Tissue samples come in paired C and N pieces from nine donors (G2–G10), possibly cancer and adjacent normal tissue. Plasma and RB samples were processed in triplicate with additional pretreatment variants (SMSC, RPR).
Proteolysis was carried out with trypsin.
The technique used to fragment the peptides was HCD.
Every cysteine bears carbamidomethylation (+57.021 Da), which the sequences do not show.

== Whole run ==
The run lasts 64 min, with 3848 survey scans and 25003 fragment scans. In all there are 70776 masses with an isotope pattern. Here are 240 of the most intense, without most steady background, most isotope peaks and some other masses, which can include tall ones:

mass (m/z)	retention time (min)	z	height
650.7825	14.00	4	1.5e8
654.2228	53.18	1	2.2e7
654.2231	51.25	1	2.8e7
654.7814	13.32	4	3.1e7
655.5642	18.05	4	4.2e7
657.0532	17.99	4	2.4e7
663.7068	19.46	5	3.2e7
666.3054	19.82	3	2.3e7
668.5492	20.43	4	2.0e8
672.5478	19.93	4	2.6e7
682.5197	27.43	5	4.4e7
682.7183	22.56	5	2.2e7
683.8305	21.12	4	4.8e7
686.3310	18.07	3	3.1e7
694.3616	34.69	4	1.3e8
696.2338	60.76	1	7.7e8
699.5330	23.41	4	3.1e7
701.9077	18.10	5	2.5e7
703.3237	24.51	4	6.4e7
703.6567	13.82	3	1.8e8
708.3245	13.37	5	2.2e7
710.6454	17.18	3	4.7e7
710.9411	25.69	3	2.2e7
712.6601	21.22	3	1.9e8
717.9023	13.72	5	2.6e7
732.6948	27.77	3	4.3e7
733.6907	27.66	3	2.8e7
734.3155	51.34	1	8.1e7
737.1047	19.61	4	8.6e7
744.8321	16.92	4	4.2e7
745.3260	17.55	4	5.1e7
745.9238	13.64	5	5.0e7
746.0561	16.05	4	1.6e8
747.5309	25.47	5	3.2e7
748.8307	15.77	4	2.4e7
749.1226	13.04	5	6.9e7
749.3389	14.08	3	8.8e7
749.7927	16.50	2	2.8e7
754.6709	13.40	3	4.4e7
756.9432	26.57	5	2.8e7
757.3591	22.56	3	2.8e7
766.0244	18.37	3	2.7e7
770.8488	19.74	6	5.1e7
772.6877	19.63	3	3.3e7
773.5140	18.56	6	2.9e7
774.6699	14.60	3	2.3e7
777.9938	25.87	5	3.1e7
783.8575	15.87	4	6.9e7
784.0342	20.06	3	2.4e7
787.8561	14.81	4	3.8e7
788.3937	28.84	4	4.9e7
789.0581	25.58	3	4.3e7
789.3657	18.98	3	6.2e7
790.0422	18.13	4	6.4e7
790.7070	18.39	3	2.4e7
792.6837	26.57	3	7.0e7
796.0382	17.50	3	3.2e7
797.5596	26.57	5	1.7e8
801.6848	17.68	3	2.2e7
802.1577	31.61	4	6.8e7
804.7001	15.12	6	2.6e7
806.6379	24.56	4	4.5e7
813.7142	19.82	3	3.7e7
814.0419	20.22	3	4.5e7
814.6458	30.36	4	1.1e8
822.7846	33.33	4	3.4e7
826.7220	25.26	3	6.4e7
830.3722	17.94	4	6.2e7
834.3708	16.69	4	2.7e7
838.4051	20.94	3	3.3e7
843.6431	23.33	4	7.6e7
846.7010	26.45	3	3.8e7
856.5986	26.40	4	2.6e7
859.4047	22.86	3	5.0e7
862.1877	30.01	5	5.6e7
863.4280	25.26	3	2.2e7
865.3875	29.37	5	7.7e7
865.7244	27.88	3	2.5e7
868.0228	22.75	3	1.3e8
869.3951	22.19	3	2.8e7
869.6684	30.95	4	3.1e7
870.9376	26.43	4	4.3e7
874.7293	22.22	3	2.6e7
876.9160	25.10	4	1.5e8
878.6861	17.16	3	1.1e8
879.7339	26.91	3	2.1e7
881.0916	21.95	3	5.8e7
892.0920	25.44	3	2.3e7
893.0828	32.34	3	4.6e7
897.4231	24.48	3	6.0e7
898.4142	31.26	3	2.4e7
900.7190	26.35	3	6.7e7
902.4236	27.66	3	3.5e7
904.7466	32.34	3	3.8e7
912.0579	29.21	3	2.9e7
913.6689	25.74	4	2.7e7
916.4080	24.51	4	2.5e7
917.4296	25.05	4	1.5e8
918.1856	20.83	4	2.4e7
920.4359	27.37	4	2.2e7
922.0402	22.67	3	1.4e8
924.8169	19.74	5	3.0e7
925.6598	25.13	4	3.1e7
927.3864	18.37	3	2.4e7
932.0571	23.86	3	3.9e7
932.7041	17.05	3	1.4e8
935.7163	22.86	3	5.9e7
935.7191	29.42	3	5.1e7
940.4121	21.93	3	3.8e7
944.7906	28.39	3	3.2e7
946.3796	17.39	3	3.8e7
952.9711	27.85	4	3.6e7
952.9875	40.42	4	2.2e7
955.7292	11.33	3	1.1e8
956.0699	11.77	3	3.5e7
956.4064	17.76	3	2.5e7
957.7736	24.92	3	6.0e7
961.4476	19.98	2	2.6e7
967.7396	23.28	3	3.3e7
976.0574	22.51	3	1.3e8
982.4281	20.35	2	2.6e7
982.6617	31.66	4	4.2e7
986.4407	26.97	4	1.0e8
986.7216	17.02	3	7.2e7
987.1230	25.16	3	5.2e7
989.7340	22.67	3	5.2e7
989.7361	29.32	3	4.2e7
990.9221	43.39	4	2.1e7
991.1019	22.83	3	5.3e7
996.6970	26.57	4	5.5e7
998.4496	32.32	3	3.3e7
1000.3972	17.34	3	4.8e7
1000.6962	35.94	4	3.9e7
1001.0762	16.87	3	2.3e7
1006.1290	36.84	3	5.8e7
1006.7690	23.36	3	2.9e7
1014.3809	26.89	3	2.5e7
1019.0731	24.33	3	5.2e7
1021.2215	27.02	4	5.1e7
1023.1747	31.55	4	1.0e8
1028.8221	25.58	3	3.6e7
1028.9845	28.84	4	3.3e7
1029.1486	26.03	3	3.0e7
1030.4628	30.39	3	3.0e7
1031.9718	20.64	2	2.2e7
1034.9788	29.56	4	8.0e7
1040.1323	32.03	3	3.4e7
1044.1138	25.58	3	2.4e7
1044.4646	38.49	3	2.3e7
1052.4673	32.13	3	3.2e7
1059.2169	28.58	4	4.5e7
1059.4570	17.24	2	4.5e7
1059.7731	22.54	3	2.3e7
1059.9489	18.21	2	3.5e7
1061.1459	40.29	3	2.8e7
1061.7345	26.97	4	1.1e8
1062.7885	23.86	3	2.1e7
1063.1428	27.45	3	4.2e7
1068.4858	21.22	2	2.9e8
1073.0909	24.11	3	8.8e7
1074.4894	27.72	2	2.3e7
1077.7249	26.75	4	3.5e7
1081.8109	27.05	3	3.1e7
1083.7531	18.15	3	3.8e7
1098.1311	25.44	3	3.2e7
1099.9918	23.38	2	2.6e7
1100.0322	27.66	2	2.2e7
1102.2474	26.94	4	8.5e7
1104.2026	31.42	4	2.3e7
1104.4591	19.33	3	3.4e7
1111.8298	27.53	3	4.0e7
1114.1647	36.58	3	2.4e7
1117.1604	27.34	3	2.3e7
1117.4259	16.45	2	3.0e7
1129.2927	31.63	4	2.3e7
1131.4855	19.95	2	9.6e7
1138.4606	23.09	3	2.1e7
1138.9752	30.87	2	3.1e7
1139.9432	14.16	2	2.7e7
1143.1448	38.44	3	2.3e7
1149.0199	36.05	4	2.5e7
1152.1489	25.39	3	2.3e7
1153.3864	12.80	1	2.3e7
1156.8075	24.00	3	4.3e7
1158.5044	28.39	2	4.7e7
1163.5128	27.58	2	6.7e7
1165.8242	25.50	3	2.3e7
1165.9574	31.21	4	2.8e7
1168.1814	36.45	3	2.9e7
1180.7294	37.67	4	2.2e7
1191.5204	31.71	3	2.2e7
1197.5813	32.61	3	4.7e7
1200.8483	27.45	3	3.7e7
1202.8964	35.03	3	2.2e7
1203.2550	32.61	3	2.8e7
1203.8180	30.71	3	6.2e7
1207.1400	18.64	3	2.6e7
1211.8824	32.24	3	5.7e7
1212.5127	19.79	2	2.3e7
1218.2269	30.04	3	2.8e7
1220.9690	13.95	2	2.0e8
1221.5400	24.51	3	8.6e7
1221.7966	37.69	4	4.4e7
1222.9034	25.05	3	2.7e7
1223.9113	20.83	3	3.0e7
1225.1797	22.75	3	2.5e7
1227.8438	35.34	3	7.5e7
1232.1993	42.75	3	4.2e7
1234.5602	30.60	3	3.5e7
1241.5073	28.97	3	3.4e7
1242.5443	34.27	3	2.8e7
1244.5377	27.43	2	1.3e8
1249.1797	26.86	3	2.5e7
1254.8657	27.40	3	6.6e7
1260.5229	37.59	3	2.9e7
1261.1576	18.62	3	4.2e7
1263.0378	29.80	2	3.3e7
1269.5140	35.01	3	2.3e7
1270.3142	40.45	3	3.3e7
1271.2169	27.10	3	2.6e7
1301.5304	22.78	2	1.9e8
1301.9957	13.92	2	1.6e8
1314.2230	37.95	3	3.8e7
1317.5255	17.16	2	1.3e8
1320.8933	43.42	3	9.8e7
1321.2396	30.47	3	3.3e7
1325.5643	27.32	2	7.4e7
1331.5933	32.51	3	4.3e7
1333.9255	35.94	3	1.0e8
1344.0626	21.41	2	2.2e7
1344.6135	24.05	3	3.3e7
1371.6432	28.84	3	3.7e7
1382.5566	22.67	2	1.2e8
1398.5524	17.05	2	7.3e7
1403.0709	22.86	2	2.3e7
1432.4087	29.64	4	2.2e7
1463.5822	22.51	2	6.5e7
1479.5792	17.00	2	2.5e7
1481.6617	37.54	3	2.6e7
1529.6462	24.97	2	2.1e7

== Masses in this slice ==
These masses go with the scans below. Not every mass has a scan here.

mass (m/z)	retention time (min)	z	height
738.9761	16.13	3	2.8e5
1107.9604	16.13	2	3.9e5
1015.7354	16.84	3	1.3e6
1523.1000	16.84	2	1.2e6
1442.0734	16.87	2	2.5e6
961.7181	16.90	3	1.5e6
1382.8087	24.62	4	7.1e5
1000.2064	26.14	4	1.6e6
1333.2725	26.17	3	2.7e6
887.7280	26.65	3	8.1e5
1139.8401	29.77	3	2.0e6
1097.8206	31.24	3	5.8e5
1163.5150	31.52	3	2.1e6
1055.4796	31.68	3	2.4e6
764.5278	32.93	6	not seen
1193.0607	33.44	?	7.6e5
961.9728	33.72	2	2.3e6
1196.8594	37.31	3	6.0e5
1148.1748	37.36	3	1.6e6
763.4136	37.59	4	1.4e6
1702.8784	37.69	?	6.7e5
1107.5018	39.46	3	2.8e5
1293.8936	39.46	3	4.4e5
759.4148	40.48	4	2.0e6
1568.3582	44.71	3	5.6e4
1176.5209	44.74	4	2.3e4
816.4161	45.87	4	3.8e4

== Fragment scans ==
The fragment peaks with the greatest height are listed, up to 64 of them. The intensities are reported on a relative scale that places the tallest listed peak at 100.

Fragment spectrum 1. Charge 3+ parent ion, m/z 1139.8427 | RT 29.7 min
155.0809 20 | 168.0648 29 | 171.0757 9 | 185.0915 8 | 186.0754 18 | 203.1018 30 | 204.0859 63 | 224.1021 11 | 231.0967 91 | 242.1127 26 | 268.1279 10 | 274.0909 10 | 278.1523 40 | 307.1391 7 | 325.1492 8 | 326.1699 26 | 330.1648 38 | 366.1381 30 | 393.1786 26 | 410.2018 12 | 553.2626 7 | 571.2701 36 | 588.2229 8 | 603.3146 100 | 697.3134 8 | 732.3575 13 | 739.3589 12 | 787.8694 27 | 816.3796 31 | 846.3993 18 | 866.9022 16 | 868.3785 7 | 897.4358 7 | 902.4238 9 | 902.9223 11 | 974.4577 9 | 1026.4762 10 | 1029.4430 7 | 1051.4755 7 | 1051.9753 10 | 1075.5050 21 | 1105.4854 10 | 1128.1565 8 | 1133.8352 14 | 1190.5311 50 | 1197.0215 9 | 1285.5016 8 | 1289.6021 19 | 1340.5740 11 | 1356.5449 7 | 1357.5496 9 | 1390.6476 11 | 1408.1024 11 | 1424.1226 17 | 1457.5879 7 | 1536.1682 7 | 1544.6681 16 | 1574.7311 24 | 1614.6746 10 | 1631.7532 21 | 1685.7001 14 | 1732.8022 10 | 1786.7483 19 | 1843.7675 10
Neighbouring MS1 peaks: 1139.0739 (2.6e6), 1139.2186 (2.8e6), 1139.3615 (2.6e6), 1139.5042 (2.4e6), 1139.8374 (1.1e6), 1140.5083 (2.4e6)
Assignment: TEVPGSPAGTEGNCQEATGPSTVDTQNEPLDMK - 99%
Fragment annotation: 278.1523 y2, 393.1786 y3, 603.3146 y5, 732.3575 y6, 846.3993 y7, 974.4577 y8, 1075.5050 y9, 1190.5311 y10, 1289.6021 y11, 1390.6476 y12, 1574.7311 y14, 787.8694 y14++, 1631.7532 y15, 816.3796 y15++, 1732.8022 y16, 866.9022 y16++, 902.4238 y17++, 1424.1226 y27++, 1544.6681 y30++, 231.0967 b2, 330.1648 b3, 571.2701 b6, 739.3589 b8, 897.4358 b10, 1026.4762 b11, 1614.6746 b16, 1685.7001 b17, 1786.7483 b18, 1843.7675 b19, 1536.1682 y30-NH3++, 553.2626 b6-H2O, 203.1018 a2, 1133.8352 parent-H2O+++, 155.0809 int. PG, 185.0915 int. SP, 224.1021 int. PGS-H2O, 242.1127 int. PGS, 326.1699 int. EVP, 410.2018 int. PGSPA, 902.9223 y17++ iso1

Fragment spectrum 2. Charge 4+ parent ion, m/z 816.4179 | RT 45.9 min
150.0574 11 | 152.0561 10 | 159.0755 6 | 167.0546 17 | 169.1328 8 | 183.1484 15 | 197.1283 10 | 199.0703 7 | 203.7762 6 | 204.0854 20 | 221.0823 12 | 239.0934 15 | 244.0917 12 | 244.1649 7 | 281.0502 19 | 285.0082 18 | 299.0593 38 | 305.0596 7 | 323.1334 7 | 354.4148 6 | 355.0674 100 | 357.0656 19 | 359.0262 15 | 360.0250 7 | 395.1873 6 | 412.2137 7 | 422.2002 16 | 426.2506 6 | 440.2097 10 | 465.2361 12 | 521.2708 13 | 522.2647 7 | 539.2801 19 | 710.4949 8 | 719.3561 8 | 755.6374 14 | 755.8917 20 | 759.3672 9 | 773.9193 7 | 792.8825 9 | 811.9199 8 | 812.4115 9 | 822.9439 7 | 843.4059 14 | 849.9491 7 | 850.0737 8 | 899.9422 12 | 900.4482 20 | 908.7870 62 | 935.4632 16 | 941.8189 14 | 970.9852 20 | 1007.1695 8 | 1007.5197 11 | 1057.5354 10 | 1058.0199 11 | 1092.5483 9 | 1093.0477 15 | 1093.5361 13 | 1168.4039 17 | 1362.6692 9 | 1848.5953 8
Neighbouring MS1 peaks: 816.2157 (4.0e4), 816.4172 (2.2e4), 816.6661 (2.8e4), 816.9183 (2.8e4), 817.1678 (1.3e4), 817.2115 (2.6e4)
Assignment: ENPVVPIGCLATAAALTYGLYSFHRGNSQR - 90%
Fragment annotation: 792.8825 y13++, 843.4059 y14++, 899.9422 y15++, 935.4632 y16++, 970.9852 y17++, 1092.5483 y20++, 1362.6692 y25++, 908.7870 y25+++, 941.8189 y26+++, 1007.1695 y28+++, 755.6374 y28++++, 244.0917 b2, 440.2097 b4, 539.2801 b5, 323.1334 b3-H2O, 422.2002 b4-H2O, 521.2708 b5-H2O, 412.2137 a4, 811.9199 parent-H2O++++, 755.8917 y28++++ iso1, 900.4482 y15++ iso1, 1093.0477 y20++ iso1

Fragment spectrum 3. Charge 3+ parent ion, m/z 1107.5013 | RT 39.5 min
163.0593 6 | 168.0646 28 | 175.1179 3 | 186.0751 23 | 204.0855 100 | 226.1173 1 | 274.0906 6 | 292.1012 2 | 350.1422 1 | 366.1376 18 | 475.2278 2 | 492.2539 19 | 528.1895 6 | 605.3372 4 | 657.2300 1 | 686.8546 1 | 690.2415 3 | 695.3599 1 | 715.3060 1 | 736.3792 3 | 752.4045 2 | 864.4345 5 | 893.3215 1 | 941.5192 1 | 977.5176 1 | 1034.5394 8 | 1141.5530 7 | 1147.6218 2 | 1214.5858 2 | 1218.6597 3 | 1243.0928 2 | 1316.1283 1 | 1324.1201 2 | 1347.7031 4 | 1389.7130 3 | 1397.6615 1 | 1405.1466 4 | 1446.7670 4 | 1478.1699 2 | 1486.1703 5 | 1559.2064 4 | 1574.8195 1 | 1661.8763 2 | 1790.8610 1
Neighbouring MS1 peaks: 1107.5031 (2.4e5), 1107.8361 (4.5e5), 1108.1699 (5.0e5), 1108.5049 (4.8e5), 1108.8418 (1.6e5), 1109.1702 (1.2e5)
Assignment: AMNTSQVEALGIQMLPGYR plus an N-glycan near 1241 Da; its composition is open - 90%
Fragment annotation: 175.1179 y1, 492.2539 y4, 605.3372 y5, 736.3792 y6, 864.4345 y7, 977.5176 y8, 1034.5394 y9, 1147.6218 y10, 1218.6597 y11, 1347.7031 y12, 1446.7670 y13, 1574.8195 y14, 475.2278 y4-NH3, 715.3060 b7-NH3, 168.0646 HexNAc-2H2O, 186.0751 HexNAc-H2O, 204.0855 HexNAc, 366.1376 HexHexNAc, 528.1895 Hex2HexNAc, 1141.5530 Y1++, 1214.5858 Y1+Fuc++, 1243.0928 Y2++, 1316.1283 Y2+Fuc++, 1324.1201 Y3++, 1405.1466 Y4++, 1486.1703 Y5++

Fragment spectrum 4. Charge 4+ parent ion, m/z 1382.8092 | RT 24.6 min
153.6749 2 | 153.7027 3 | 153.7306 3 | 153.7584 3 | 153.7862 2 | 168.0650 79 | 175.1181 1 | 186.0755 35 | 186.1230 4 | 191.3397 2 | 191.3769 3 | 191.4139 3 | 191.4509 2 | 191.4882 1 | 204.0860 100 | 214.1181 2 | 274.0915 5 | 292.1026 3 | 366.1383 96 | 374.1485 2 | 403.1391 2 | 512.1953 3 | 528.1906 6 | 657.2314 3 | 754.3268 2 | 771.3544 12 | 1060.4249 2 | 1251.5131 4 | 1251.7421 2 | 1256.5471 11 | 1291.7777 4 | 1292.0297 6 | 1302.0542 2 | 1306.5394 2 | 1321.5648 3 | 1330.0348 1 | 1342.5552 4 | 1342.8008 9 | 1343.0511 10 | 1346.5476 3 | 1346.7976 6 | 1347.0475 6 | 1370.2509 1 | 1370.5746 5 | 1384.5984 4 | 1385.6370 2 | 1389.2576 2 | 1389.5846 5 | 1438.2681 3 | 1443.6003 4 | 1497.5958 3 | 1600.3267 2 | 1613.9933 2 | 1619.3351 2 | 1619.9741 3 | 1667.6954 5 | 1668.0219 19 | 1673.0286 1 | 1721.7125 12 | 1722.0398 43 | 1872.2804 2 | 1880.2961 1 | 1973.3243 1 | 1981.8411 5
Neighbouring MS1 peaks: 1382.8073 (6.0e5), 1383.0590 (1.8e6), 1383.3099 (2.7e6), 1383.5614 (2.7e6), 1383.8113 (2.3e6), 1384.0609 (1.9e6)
Assignment: unassigned

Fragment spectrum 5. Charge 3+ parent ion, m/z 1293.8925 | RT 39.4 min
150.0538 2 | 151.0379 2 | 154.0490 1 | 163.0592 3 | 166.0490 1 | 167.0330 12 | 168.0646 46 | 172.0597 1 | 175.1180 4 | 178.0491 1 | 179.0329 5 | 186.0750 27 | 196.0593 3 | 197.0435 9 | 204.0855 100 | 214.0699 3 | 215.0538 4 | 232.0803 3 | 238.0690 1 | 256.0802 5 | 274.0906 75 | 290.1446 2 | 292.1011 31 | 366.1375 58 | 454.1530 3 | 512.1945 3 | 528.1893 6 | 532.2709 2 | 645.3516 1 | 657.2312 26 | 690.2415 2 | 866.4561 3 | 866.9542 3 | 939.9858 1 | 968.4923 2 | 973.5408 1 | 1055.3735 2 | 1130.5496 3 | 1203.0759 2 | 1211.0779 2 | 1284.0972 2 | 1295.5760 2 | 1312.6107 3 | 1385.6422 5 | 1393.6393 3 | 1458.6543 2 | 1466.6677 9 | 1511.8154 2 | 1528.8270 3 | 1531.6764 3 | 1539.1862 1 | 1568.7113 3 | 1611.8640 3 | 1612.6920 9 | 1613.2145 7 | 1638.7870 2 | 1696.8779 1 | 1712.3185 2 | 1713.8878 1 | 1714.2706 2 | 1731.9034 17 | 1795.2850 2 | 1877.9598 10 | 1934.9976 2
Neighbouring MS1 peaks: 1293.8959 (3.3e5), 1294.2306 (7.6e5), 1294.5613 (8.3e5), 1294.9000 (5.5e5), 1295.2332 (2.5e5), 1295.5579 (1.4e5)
Assignment: LGALN(+2350.83)SSLQLLEDR - 90%
Fragment annotation: 175.1180 y1, 290.1446 y2, 532.2709 y4, 645.3516 y5, 168.0646 HexNAc-2H2O, 186.0750 HexNAc-H2O, 204.0855 HexNAc, 274.0906 NeuAc-H2O, 292.1011 NeuAc, 366.1375 HexHexNAc, 512.1945 HexHexNAcFuc, 528.1893 Hex2HexNAc, 657.2312 HexHexNAcNeuAc, 1211.0779 Y5++, 1528.8270 Y0, 1731.9034 Y1, 1877.9598 Y1+Fuc, 1934.9976 Y2

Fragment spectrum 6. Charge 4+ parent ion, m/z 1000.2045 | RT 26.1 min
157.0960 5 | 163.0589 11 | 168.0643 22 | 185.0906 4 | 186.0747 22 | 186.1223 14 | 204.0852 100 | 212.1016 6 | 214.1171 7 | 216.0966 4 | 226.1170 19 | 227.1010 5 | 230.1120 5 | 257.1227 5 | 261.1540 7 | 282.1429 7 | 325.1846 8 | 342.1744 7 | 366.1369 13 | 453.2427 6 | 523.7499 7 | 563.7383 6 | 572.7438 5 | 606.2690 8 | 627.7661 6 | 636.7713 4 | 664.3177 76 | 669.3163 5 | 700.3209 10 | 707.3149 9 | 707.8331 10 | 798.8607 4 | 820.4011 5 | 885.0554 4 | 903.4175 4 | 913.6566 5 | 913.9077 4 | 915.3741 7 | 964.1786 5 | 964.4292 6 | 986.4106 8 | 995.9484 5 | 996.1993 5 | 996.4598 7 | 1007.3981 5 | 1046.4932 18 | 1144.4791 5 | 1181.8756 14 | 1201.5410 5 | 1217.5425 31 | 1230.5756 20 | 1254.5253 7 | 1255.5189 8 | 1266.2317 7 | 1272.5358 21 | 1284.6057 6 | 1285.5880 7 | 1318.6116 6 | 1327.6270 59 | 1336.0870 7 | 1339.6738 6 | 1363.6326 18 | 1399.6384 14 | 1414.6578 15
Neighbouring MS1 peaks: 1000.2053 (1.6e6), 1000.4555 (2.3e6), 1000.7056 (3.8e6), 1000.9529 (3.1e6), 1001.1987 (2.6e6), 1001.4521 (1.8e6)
Assignment: NVQQDNSEAGTQPQVQTDAQQTSQSPPSPELTSEENK - 90%
Fragment annotation: 261.1540 y2, 606.2690 y5, 707.3149 y6, 820.4011 y7, 1046.4932 y9, 523.7499 y9++, 1230.5756 y11, 1327.6270 y12, 664.3177 y12++, 1414.6578 y13, 707.8331 y13++, 1201.5410 y22++, 1363.6326 y25++, 214.1171 b2, 342.1744 b3, 915.3741 b8, 986.4106 b9, 1144.4791 b11, 1272.5358 b12, 1254.5253 b12-H2O, 1255.5189 b12-NH3, 186.1223 a2, 995.9484 parent-NH3++++, 157.0960 int. SP-CO, 185.0906 int. SP, 212.1016 int. TQ-H2O, 216.0966 int. SQ, 226.1170 int. QP, 227.1010 int. PE, 230.1120 int. TQ, 257.1227 int. QQ, 282.1429 int. SPP, 325.1846 int. PQV, 453.2427 int. QPQV, 669.3163 int. PQVQTD, 996.1993 parent-NH3++++ iso1

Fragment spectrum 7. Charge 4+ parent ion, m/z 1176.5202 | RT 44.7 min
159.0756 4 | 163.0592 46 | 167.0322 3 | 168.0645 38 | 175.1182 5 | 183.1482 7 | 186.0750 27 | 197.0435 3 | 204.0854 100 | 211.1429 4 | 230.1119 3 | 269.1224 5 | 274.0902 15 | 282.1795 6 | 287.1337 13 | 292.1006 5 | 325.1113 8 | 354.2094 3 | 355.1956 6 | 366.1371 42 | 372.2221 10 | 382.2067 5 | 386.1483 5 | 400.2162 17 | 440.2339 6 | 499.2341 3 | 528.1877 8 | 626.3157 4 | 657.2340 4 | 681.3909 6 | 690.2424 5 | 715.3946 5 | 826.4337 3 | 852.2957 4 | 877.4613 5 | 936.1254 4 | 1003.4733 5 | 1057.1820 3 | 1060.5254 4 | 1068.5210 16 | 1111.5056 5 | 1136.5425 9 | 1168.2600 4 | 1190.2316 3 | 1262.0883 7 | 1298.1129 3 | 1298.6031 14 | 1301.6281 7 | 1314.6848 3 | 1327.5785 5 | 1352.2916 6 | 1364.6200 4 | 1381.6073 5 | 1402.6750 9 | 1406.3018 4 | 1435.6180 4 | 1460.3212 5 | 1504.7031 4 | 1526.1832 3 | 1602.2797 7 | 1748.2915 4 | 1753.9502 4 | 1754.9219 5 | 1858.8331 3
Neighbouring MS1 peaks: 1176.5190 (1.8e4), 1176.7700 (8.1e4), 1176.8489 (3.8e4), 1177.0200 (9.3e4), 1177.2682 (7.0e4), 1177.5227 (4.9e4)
Assignment: SAAGLPIAPCGAIANSLFNDSFSLWHQR with an N-glycan of about 1703 Da, composition not settled - 90%
Fragment annotation: 175.1182 y1, 440.2339 y3, 626.3157 y4, 826.4337 y6, 1060.5254 y8, 159.0756 b2, 230.1119 b3, 287.1337 b4, 400.2162 b5, 681.3909 b8, 269.1224 b4-H2O, 382.2067 b5-H2O, 372.2221 a5, 168.0645 HexNAc-2H2O, 186.0750 HexNAc-H2O, 204.0854 HexNAc, 366.1371 HexHexNAc, 528.1877 Hex2HexNAc, 1068.5210 Y1+++, 1190.2316 Y3+++, 1602.2797 Y1++, 183.1482 int. LP-CO, 211.1429 int. LP, 282.1795 int. PIA, 386.1483 int. APCG, 499.2341 int. PCGAI

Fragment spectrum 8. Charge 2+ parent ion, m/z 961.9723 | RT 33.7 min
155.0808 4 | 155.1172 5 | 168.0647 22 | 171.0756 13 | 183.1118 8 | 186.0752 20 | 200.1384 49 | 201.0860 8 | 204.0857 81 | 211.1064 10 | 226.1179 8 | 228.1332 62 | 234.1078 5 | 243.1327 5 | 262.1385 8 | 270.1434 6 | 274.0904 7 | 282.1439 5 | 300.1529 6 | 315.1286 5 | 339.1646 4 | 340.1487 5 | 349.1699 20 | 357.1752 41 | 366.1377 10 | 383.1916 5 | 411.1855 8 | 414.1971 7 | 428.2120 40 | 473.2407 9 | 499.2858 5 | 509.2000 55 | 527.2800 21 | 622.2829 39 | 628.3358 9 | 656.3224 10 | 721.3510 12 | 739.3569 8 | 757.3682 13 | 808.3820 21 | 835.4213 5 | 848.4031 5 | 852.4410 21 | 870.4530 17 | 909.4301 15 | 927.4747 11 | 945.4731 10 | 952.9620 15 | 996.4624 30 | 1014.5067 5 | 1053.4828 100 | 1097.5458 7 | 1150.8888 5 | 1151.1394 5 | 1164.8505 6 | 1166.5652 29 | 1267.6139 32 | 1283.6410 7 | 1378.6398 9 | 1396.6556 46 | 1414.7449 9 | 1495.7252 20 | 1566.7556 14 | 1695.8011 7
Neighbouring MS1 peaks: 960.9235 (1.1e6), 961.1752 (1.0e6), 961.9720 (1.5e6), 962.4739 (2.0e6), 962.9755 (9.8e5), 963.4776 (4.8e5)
Assignment: NLEAVETLGSTSVICSDK - 99%
Fragment annotation: 262.1385 y2, 349.1699 y3, 509.2000 y4, 622.2829 y5, 721.3510 y6, 808.3820 y7, 909.4301 y8, 996.4624 y9, 1053.4828 y10, 1166.5652 y11, 1267.6139 y12, 1396.6556 y13, 1495.7252 y14, 1566.7556 y15, 1695.8011 y16, 848.4031 y16++, 228.1332 b2, 357.1752 b3, 428.2120 b4, 527.2800 b5, 656.3224 b6, 757.3682 b7, 870.4530 b8, 927.4747 b9, 1014.5067 b10, 1414.7449 b14, 1378.6398 y13-H2O, 211.1064 b2-NH3, 339.1646 b3-H2O, 340.1487 b3-NH3, 411.1855 b4-NH3, 739.3569 b7-H2O, 852.4410 b8-H2O, 1097.5458 b11-H2O, 1283.6410 b13-H2O, 200.1384 a2, 499.2858 a5, 952.9620 parent-H2O++, 201.0860 int. EA, 243.1327 int. LE, 282.1439 int. EAV-H2O, 300.1529 int. EAV

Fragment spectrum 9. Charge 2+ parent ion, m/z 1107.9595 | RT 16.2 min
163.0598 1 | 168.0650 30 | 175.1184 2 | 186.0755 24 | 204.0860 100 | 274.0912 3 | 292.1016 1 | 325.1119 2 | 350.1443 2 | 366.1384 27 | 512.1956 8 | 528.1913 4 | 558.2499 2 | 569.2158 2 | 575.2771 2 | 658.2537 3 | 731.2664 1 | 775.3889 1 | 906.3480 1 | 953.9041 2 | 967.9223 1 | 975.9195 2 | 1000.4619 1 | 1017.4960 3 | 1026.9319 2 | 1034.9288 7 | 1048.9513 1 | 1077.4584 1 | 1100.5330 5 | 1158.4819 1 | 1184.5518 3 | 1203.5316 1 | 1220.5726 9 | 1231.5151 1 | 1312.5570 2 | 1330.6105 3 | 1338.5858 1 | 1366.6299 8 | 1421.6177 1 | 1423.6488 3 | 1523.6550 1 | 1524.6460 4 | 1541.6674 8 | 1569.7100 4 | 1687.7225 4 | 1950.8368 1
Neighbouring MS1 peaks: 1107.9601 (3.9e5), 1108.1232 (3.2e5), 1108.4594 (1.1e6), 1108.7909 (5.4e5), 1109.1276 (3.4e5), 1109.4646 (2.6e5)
Assignment: QTPEYQNESSR carrying about 876 Da of N-glycan of unsettled composition - 90%
Fragment annotation: 175.1184 y1, 1077.4584 b9, 168.0650 HexNAc-2H2O, 186.0755 HexNAc-H2O, 204.0860 HexNAc, 366.1384 HexHexNAc, 512.1956 HexHexNAcFuc, 528.1913 Hex2HexNAc, 953.9041 Y3++, 1034.9288 Y4++, 1338.5858 Y0, 1541.6674 Y1, 1687.7225 Y1+Fuc

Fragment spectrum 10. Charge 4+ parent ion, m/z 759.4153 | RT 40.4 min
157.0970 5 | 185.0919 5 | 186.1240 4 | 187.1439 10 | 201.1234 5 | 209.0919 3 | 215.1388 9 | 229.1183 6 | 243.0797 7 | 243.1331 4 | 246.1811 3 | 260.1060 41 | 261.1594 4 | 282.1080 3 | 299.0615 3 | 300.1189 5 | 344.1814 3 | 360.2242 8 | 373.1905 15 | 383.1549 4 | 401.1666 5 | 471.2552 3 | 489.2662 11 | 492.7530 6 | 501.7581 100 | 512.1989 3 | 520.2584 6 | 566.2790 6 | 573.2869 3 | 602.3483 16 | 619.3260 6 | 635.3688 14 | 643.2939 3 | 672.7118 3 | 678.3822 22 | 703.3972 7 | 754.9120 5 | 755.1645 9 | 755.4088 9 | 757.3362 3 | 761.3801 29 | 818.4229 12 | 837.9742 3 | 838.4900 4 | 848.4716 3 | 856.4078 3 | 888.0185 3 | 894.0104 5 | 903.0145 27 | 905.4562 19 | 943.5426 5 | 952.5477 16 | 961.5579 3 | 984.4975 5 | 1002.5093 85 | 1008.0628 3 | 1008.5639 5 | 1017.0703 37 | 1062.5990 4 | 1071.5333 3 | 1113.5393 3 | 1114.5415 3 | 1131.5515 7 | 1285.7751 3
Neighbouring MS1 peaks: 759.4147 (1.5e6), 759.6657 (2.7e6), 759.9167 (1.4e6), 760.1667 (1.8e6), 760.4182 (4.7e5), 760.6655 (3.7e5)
Assignment: MQIFVKTLTGKTITLEVEPSDTIENVK - 99%
Fragment annotation: 246.1811 y2, 360.2242 y3, 489.2662 y4, 602.3483 y5, 703.3972 y6, 818.4229 y7, 905.4562 y8, 1002.5093 y9, 501.7581 y9++, 1131.5515 y10, 566.2790 y10++, 260.1060 b2, 373.1905 b3, 520.2584 b4, 619.3260 b5, 848.4716 b7, 961.5579 b8, 1062.5990 b9, 838.4900 b15++, 903.0145 b16++, 952.5477 b17++, 635.3688 b17+++, 1017.0703 b18++, 678.3822 b18+++, 471.2552 y4-H2O, 984.4975 y9-H2O, 492.7530 y9-H2O++, 1113.5393 y10-H2O, 243.0797 b2-NH3, 943.5426 b8-H2O, 894.0104 b16-H2O++, 1008.0628 b18-H2O++, 1008.5639 b18-NH3++, 754.9120 parent-H2O++++, 755.1645 parent-NH3++++, 157.0970 int. PS-CO, 185.0919 int. PS, 186.1240 int. GK, 187.1439 int. TL-CO, 201.1234 int. EV-CO, 215.1388 int. TL, 229.1183 int. EV, 243.1331 int. LE, 261.1594 int. IF, 282.1080 int. PSD-H2O, 300.1189 int. PSD, 344.1814 int. TLE, 401.1666 int. PSDT, 643.2939 int. PSDTIE, 755.4088 parent-NH3++++ iso1, 1114.5415 y10-H2O iso1

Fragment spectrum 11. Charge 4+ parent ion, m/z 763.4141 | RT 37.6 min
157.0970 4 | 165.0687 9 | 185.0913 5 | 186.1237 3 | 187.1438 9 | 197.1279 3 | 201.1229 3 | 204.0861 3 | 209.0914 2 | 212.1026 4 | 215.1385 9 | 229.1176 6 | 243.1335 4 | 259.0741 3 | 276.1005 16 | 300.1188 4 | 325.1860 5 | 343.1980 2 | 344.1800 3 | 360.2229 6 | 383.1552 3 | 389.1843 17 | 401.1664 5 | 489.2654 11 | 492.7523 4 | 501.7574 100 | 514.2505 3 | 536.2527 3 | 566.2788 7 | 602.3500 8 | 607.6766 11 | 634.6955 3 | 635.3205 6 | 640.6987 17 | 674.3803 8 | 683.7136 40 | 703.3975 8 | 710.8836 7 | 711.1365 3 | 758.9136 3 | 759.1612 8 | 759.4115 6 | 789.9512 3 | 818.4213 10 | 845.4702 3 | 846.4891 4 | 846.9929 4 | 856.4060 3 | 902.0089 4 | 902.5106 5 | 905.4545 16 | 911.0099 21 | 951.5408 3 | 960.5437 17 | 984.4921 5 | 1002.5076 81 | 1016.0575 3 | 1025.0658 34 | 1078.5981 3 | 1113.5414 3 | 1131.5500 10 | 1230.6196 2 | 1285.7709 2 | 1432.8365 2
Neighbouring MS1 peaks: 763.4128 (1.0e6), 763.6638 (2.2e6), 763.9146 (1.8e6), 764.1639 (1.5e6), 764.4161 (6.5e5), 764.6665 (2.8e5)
Relative to scan 10, this peptide measures about 16.00 Da heavier. Recurring here: that scan's y5, y6, y7, y8, y9, y9++, y10 and y10++. Shifted by that mass: that scan's b2 to 276.1005, b3 to 389.1843, b4 to 536.2527, b5 to 635.3205, b9 to 1078.5981.
Assignment: M(+15.99)QIFVKTLTGKTITLEVEPSDTIENVK - 99%
Fragment annotation: 360.2229 y3, 489.2654 y4, 602.3500 y5, 703.3975 y6, 818.4213 y7, 905.4545 y8, 1002.5076 y9, 501.7574 y9++, 1131.5500 y10, 566.2788 y10++, 1230.6196 y11, 276.1005 b2, 389.1843 b3, 536.2527 b4, 635.3205 b5, 1078.5981 b9, 789.9512 b14++, 846.4891 b15++, 911.0099 b16++, 607.6766 b16+++, 960.5437 b17++, 640.6987 b17+++, 1025.0658 b18++, 683.7136 b18+++, 343.1980 y3-NH3, 984.4921 y9-H2O, 492.7523 y9-H2O++, 1113.5414 y10-H2O, 212.1026 b2-CH4SO, 259.0741 b2-NH3, 325.1860 b3-CH4SO, 902.0089 b16-H2O++, 951.5408 b17-H2O++, 1016.0575 b18-H2O++, 758.9136 parent-H2O++++, 759.1612 parent-NH3++++, 157.0970 int. PS-CO, 185.0913 int. PS, 186.1237 int. GK, 187.1438 int. TL-CO, 197.1279 int. TL-H2O, 201.1229 int. EV-CO, 215.1385 int. TL, 229.1176 int. EV, 243.1335 int. LE, 300.1188 int. PSD, 344.1800 int. TLE, 401.1664 int. PSDT, 514.2505 int. PSDTI, 759.4115 parent-NH3++++ iso1, 846.9929 b15++ iso1, 902.5106 b16-H2O++ iso1

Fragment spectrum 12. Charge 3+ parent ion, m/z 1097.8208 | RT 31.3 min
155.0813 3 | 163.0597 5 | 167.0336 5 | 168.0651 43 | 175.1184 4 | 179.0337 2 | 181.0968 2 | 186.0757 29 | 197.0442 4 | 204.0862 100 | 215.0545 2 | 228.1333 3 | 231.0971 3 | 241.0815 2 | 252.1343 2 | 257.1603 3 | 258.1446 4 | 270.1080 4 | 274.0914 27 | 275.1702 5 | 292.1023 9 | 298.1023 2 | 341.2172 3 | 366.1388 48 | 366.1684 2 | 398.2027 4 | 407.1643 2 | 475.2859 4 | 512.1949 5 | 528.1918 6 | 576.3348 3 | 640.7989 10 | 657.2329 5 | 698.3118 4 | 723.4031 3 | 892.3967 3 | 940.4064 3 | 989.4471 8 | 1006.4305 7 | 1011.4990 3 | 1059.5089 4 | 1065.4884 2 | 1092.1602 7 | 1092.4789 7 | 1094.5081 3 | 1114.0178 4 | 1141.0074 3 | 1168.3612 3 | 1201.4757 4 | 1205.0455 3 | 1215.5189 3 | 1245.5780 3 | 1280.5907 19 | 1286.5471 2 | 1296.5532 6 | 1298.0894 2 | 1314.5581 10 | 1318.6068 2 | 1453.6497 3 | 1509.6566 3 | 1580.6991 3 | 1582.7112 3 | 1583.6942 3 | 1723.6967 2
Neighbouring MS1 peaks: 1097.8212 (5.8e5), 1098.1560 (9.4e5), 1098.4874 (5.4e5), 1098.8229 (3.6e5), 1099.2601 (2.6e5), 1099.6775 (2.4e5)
Assignment: EEGASEEGQHFLPTAQANDPGDCQFTSIQK - 90%
Fragment annotation: 275.1702 y2, 475.2859 y4, 576.3348 y5, 723.4031 y6, 1011.4990 y8, 1280.5907 y11, 640.7989 y11++, 698.3118 y12++, 1509.6566 y13, 1580.6991 y14, 989.4471 y18++, 1201.4757 b11, 1314.5581 b12, 1583.6942 b15, 1006.4305 b19++, 257.1603 y2-H2O, 258.1446 y2-NH3, 241.0815 b2-H2O, 298.1023 b3-H2O, 1296.5532 b12-H2O, 940.4064 b18-NH3++, 231.0971 a2, 270.1080 int. DPG, 398.2027 int. PTAQ

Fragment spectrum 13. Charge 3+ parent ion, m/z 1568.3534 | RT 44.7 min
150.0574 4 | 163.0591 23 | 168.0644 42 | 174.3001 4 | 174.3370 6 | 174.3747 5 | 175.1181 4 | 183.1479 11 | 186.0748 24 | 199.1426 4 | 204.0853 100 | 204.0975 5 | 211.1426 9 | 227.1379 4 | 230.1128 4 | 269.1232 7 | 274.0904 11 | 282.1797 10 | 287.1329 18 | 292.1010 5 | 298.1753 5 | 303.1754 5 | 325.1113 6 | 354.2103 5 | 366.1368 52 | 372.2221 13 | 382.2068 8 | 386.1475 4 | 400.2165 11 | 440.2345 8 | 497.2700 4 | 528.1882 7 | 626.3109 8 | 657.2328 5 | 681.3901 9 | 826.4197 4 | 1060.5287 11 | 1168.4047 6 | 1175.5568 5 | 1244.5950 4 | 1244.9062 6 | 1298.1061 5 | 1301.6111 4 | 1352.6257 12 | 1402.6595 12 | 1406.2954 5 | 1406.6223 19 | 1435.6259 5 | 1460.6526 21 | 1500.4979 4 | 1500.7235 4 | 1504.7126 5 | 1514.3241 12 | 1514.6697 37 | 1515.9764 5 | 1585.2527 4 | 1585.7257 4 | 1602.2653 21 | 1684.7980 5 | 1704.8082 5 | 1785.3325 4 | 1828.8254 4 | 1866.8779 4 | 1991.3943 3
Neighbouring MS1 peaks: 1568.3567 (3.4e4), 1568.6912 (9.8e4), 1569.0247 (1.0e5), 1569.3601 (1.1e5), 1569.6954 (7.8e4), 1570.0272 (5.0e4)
Assignment: SAAGLPIAPCGAIANSLFNDSFSLWHQR plus an N-glycan near 1703 Da; its composition is open - 90%
Fragment annotation: 175.1181 y1, 303.1754 y2, 440.2345 y3, 626.3109 y4, 826.4197 y6, 1060.5287 y8, 1175.5568 y9, 230.1128 b3, 287.1329 b4, 400.2165 b5, 497.2700 b6, 681.3901 b8, 269.1232 b4-H2O, 382.2068 b5-H2O, 372.2221 a5, 168.0644 HexNAc-2H2O, 186.0748 HexNAc-H2O, 204.0853 HexNAc, 366.1368 HexHexNAc, 528.1882 Hex2HexNAc, 1500.7235 Y0++, 1602.2653 Y1++, 183.1479 int. LP-CO, 211.1426 int. LP, 282.1797 int. PIA, 386.1475 int. APCG

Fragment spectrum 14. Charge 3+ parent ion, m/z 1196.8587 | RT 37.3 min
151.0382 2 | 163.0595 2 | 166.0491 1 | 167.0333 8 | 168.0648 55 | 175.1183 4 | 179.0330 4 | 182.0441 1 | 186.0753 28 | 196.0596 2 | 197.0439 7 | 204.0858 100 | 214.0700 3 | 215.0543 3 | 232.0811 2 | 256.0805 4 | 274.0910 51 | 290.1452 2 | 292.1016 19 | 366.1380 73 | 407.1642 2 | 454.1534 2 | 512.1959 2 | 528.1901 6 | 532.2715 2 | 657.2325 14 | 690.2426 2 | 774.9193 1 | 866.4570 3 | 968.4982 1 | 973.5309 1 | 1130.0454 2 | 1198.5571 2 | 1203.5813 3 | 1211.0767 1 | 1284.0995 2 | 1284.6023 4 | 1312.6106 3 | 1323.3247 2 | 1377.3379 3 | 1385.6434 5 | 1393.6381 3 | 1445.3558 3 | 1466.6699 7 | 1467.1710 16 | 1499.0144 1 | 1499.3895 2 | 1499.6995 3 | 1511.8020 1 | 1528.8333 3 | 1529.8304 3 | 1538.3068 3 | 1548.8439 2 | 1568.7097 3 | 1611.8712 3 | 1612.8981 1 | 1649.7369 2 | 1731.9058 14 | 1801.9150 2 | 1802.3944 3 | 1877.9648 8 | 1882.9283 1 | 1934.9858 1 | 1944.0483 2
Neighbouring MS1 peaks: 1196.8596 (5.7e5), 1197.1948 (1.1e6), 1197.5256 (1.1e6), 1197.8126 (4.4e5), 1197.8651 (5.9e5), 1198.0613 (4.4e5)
Assignment: LGALN(+2059.73)SSLQLLEDR - 90%
Fragment annotation: 175.1183 y1, 290.1452 y2, 532.2715 y4, 973.5309 y8, 866.4570 b9-H2O, 168.0648 HexNAc-2H2O, 186.0753 HexNAc-H2O, 204.0858 HexNAc, 274.0910 NeuAc-H2O, 292.1016 NeuAc, 366.1380 HexHexNAc, 512.1959 HexHexNAcFuc, 528.1901 Hex2HexNAc, 657.2325 HexHexNAcNeuAc, 1130.0454 Y4++, 1211.0767 Y5++, 1528.8333 Y0, 1731.9058 Y1, 1877.9648 Y1+Fuc, 1934.9858 Y2, 1529.8304 Y0 iso1

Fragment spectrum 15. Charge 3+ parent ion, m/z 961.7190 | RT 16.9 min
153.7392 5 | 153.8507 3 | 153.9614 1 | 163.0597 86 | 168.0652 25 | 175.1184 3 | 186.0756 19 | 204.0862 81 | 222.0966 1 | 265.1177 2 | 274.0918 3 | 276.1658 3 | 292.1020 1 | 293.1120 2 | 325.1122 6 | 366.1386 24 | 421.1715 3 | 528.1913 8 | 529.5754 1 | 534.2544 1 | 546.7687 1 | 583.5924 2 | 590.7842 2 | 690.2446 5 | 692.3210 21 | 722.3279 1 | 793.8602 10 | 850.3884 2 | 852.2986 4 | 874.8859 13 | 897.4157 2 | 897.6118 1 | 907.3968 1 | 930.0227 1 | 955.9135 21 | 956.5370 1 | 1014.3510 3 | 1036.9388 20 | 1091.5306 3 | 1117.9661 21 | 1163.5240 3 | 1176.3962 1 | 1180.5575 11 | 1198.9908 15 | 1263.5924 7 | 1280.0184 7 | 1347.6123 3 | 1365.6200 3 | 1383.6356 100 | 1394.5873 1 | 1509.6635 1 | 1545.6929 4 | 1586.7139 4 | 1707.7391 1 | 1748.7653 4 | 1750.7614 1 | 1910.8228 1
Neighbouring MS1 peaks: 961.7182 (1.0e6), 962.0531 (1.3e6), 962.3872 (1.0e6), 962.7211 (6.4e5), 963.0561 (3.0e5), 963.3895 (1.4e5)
Assignment: YEQLQNETR with an N-glycan of about 1703 Da, composition not settled - 90%
Fragment annotation: 175.1184 y1, 276.1658 y2, 293.1120 b2, 421.1715 b3, 534.2544 b4, 265.1177 a2, 168.0652 HexNAc-2H2O, 186.0756 HexNAc-H2O, 204.0862 HexNAc, 366.1386 HexHexNAc, 528.1913 Hex2HexNAc, 529.5754 Y2+++, 583.5924 Y3+++, 590.7842 Y0++, 692.3210 Y1++, 793.8602 Y2++, 874.8859 Y3++, 955.9135 Y4++, 1036.9388 Y5++, 1180.5575 Y0, 1383.6356 Y1, 1586.7139 Y2, 1748.7653 Y3, 1910.8228 Y4

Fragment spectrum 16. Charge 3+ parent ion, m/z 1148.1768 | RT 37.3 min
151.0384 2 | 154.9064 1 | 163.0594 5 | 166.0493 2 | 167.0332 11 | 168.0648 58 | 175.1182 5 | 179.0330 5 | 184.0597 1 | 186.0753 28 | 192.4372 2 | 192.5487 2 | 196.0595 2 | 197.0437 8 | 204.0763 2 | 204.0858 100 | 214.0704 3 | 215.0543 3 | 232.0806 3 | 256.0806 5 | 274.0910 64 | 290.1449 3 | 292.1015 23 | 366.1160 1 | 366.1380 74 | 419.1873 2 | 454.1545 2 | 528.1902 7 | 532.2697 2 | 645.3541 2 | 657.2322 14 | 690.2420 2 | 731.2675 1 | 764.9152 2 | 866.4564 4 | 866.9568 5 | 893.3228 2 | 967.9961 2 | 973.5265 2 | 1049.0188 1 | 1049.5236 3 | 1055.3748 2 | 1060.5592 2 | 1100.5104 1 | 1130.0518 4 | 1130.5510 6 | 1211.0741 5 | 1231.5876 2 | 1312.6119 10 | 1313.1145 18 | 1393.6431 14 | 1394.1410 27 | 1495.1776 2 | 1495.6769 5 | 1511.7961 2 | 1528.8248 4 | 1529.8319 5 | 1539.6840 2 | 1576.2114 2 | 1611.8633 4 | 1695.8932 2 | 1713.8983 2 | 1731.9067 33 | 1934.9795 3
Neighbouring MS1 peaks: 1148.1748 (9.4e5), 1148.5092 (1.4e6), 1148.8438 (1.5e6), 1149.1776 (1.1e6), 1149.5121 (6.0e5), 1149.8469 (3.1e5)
Assignment: LGALN(+1913.68)SSLQLLEDR - 90%
Fragment annotation: 175.1182 y1, 290.1449 y2, 419.1873 y3, 532.2697 y4, 645.3541 y5, 973.5265 y8, 1060.5592 y9, 168.0648 HexNAc-2H2O, 186.0753 HexNAc-H2O, 204.0858 HexNAc, 274.0910 NeuAc-H2O, 292.1015 NeuAc, 366.1380 HexHexNAc, 528.1902 Hex2HexNAc, 657.2322 HexHexNAcNeuAc, 764.9152 Y0++, 967.9961 Y2++, 1049.0188 Y3++, 1130.0518 Y4++, 1211.0741 Y5++, 1528.8248 Y0, 1731.9067 Y1, 1934.9795 Y2, 1049.5236 Y3++ iso1, 1130.5510 Y4++ iso1, 1529.8319 Y0 iso1

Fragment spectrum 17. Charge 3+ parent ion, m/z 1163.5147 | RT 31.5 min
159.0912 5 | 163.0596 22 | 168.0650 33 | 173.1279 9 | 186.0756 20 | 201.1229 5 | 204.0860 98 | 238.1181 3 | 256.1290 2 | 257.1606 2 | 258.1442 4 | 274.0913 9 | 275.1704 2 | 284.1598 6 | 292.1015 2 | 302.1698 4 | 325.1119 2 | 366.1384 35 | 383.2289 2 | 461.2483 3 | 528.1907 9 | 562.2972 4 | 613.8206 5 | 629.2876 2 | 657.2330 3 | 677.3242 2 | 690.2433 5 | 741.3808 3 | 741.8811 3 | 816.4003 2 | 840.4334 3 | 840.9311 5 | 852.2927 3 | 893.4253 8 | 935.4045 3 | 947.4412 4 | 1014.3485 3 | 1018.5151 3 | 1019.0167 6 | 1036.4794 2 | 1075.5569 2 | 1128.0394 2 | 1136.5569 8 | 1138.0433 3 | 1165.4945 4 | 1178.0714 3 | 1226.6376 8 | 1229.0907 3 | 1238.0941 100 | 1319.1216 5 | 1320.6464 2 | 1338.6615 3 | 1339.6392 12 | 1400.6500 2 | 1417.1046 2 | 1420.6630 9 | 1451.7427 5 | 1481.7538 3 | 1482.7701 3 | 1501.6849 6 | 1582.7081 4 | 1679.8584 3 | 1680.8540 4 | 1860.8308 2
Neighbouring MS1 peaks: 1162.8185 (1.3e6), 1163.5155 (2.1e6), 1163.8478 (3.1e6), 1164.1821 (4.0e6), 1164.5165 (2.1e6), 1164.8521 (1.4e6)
Assignment: SITVTLGAHNITEEEDTWQK plus an N-glycan near 1216 Da; its composition is open - 90%
Fragment annotation: 275.1704 y2, 461.2483 y3, 562.2972 y4, 677.3242 y5, 935.4045 y7, 1165.4945 y9, 201.1229 b2, 302.1698 b3, 257.1606 y2-H2O, 258.1442 y2-NH3, 1582.7081 y13-H2O, 284.1598 b3-H2O, 383.2289 b4-H2O, 173.1279 a2, 168.0650 HexNAc-2H2O, 186.0756 HexNAc-H2O, 204.0860 HexNAc, 366.1384 HexHexNAc, 528.1907 Hex2HexNAc, 893.4253 Y2+++, 947.4412 Y3+++, 1136.5569 Y0++, 1238.0941 Y1++, 1339.6392 Y2++, 1420.6630 Y3++, 1501.6849 Y4++, 159.0912 imm W

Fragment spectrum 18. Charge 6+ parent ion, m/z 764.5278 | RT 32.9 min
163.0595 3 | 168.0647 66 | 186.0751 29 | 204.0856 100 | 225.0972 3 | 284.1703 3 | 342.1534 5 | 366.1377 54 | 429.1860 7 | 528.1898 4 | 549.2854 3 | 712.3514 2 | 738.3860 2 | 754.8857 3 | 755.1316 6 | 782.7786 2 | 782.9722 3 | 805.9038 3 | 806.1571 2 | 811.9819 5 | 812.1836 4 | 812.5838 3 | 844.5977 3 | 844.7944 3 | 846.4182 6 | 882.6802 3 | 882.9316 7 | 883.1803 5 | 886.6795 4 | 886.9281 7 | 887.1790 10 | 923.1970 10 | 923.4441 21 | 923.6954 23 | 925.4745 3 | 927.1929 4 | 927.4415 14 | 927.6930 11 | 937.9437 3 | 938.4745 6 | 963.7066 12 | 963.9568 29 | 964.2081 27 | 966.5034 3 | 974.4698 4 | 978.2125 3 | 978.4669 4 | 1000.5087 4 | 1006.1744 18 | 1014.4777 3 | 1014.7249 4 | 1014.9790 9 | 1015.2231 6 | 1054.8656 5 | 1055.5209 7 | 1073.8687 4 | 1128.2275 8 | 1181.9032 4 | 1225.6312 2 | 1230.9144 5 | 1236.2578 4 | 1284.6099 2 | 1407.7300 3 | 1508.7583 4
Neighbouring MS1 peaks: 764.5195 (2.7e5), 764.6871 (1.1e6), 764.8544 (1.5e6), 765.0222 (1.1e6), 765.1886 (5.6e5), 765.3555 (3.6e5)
Assignment: FGHSPLVNLTGGLSHASDVVLYHQHK, glycosylated (about 1769 Da of glycan, composition uncertain) - 90%
Fragment annotation: 284.1703 y2, 549.2854 y4, 712.3514 y5, 1225.6312 y10, 342.1534 b3, 429.1860 b4, 738.3860 b7, 886.9281 b18-H2O++, 168.0647 HexNAc-2H2O, 186.0751 HexNAc-H2O, 204.0856 HexNAc, 366.1377 HexHexNAc, 528.1898 Hex2HexNAc, 754.8857 Y1++++, 886.6795 Y4++++, 927.1929 Y5++++, 938.4745 Y0+++, 1006.1744 Y1+++, 1054.8656 Y1+Fuc+++, 1073.8687 Y2+++, 1181.9032 Y4+++, 1508.7583 Y1++, 225.0972 int. HS, 755.1316 Y1++++ iso1, 927.4415 Y5++++ iso1, 927.6930 Y5++++ iso2

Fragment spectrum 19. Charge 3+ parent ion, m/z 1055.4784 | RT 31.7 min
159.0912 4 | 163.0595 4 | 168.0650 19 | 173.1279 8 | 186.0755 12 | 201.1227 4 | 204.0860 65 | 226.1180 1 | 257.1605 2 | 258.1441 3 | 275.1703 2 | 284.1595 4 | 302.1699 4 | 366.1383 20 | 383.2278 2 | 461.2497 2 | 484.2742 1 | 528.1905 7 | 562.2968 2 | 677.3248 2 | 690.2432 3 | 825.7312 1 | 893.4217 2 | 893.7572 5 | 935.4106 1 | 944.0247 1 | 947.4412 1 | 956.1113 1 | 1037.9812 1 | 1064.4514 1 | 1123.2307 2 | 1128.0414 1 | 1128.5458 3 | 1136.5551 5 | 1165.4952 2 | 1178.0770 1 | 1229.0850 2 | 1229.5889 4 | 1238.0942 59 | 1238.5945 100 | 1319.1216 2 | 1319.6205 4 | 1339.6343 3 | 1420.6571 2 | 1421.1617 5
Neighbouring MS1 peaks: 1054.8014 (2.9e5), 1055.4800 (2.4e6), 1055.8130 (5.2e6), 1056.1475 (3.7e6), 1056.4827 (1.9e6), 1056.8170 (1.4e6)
Assignment: SITVTLGAHN(+892.32)ITEEEDTWQK - 90%
Fragment annotation: 275.1703 y2, 461.2497 y3, 562.2968 y4, 677.3248 y5, 935.4106 y7, 1064.4514 y8, 1165.4952 y9, 201.1227 b2, 302.1699 b3, 257.1605 y2-H2O, 258.1441 y2-NH3, 284.1595 b3-H2O, 383.2278 b4-H2O, 484.2742 b5-H2O, 173.1279 a2, 168.0650 HexNAc-2H2O, 186.0755 HexNAc-H2O, 204.0860 HexNAc, 366.1383 HexHexNAc, 528.1905 Hex2HexNAc, 825.7312 Y1+++, 893.4217 Y2+++, 947.4412 Y3+++, 1136.5551 Y0++, 1238.0942 Y1++, 1339.6343 Y2++, 1420.6571 Y3++, 159.0912 imm W, 893.7572 Y2+++ iso1, 1238.5945 Y1++ iso1, 1421.1617 Y3++ iso1

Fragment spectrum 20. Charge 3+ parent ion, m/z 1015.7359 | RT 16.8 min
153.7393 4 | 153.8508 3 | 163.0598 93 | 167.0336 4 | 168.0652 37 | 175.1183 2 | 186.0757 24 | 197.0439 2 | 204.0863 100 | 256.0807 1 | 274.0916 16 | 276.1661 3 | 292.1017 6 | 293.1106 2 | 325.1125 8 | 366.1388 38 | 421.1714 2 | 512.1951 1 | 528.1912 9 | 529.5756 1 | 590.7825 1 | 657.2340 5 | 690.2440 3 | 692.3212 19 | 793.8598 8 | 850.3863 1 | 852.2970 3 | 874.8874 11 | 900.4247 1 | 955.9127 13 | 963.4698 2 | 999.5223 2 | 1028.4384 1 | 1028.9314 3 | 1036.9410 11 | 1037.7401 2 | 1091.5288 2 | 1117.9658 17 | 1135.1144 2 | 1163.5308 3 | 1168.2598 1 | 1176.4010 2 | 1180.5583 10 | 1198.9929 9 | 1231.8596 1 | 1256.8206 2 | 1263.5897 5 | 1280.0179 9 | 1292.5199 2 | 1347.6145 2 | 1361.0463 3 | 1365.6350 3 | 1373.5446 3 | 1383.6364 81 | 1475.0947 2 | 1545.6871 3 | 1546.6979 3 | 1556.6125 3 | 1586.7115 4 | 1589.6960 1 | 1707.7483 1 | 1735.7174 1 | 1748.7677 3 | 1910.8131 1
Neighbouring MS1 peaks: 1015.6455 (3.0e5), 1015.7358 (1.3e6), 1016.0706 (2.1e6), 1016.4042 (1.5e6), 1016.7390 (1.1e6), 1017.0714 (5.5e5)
Assignment: YEQLQNETR with an N-glycan of about 1865 Da, composition not settled - 90%
Fragment annotation: 175.1183 y1, 276.1661 y2, 293.1106 b2, 421.1714 b3, 168.0652 HexNAc-2H2O, 186.0757 HexNAc-H2O, 204.0863 HexNAc, 366.1388 HexHexNAc, 528.1912 Hex2HexNAc, 529.5756 Y2+++, 590.7825 Y0++, 692.3212 Y1++, 793.8598 Y2++, 874.8874 Y3++, 955.9127 Y4++, 1036.9410 Y5++, 1180.5583 Y0, 1383.6364 Y1, 1586.7115 Y2, 1748.7677 Y3, 1910.8131 Y4

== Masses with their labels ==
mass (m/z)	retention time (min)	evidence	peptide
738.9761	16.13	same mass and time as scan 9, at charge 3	QTPEYQNESSR carrying about 876 Da of N-glycan of unsettled composition
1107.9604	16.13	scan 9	QTPEYQNESSR with an N-glycan of about 876 Da, composition not settled
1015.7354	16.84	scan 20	YEQLQNETR, glycosylated (about 1865 Da of glycan, composition uncertain)
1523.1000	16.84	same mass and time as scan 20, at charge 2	YEQLQNETR carrying about 1865 Da of N-glycan of unsettled composition
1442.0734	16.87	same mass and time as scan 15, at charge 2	YEQLQNETR with an N-glycan of about 1703 Da, composition not settled
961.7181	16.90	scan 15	YEQLQNETR carrying about 1703 Da of N-glycan of unsettled composition
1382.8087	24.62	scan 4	unknown
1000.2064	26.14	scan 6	NVQQDNSEAGTQPQVQTDAQQTSQSPPSPELTSEENK
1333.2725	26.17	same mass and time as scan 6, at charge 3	NVQQDNSEAGTQPQVQTDAQQTSQSPPSPELTSEENK
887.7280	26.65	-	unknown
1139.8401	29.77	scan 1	TEVPGSPAGTEGNCQEATGPSTVDTQNEPLDMK
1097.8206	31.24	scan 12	EEGASEEGQHFLPTAQANDPGDCQFTSIQK
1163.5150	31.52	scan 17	SITVTLGAHNITEEEDTWQK carrying about 1216 Da of N-glycan of unsettled composition
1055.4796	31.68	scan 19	SITVTLGAHN(+892.32)ITEEEDTWQK
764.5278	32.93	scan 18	FGHSPLVNLTGGLSHASDVVLYHQHK carrying about 1769 Da of N-glycan of unsettled composition
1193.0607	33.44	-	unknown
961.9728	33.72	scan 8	NLEAVETLGSTSVICSDK
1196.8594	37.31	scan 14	LGALN(+2059.73)SSLQLLEDR
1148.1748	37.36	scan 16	LGALN(+1913.68)SSLQLLEDR
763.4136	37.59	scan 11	M(+15.99)QIFVKTLTGKTITLEVEPSDTIENVK
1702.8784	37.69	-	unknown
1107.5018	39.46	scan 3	AMNTSQVEALGIQMLPGYR carrying about 1241 Da of N-glycan of unsettled composition
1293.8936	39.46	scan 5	LGALN(+2350.83)SSLQLLEDR
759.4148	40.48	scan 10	MQIFVKTLTGKTITLEVEPSDTIENVK
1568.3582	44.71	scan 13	SAAGLPIAPCGAIANSLFNDSFSLWHQR carrying about 1703 Da of N-glycan of unsettled composition
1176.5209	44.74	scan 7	SAAGLPIAPCGAIANSLFNDSFSLWHQR with an N-glycan of about 1703 Da, composition not settled
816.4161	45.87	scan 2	ENPVVPIGCLATAAALTYGLYSFHRGNSQR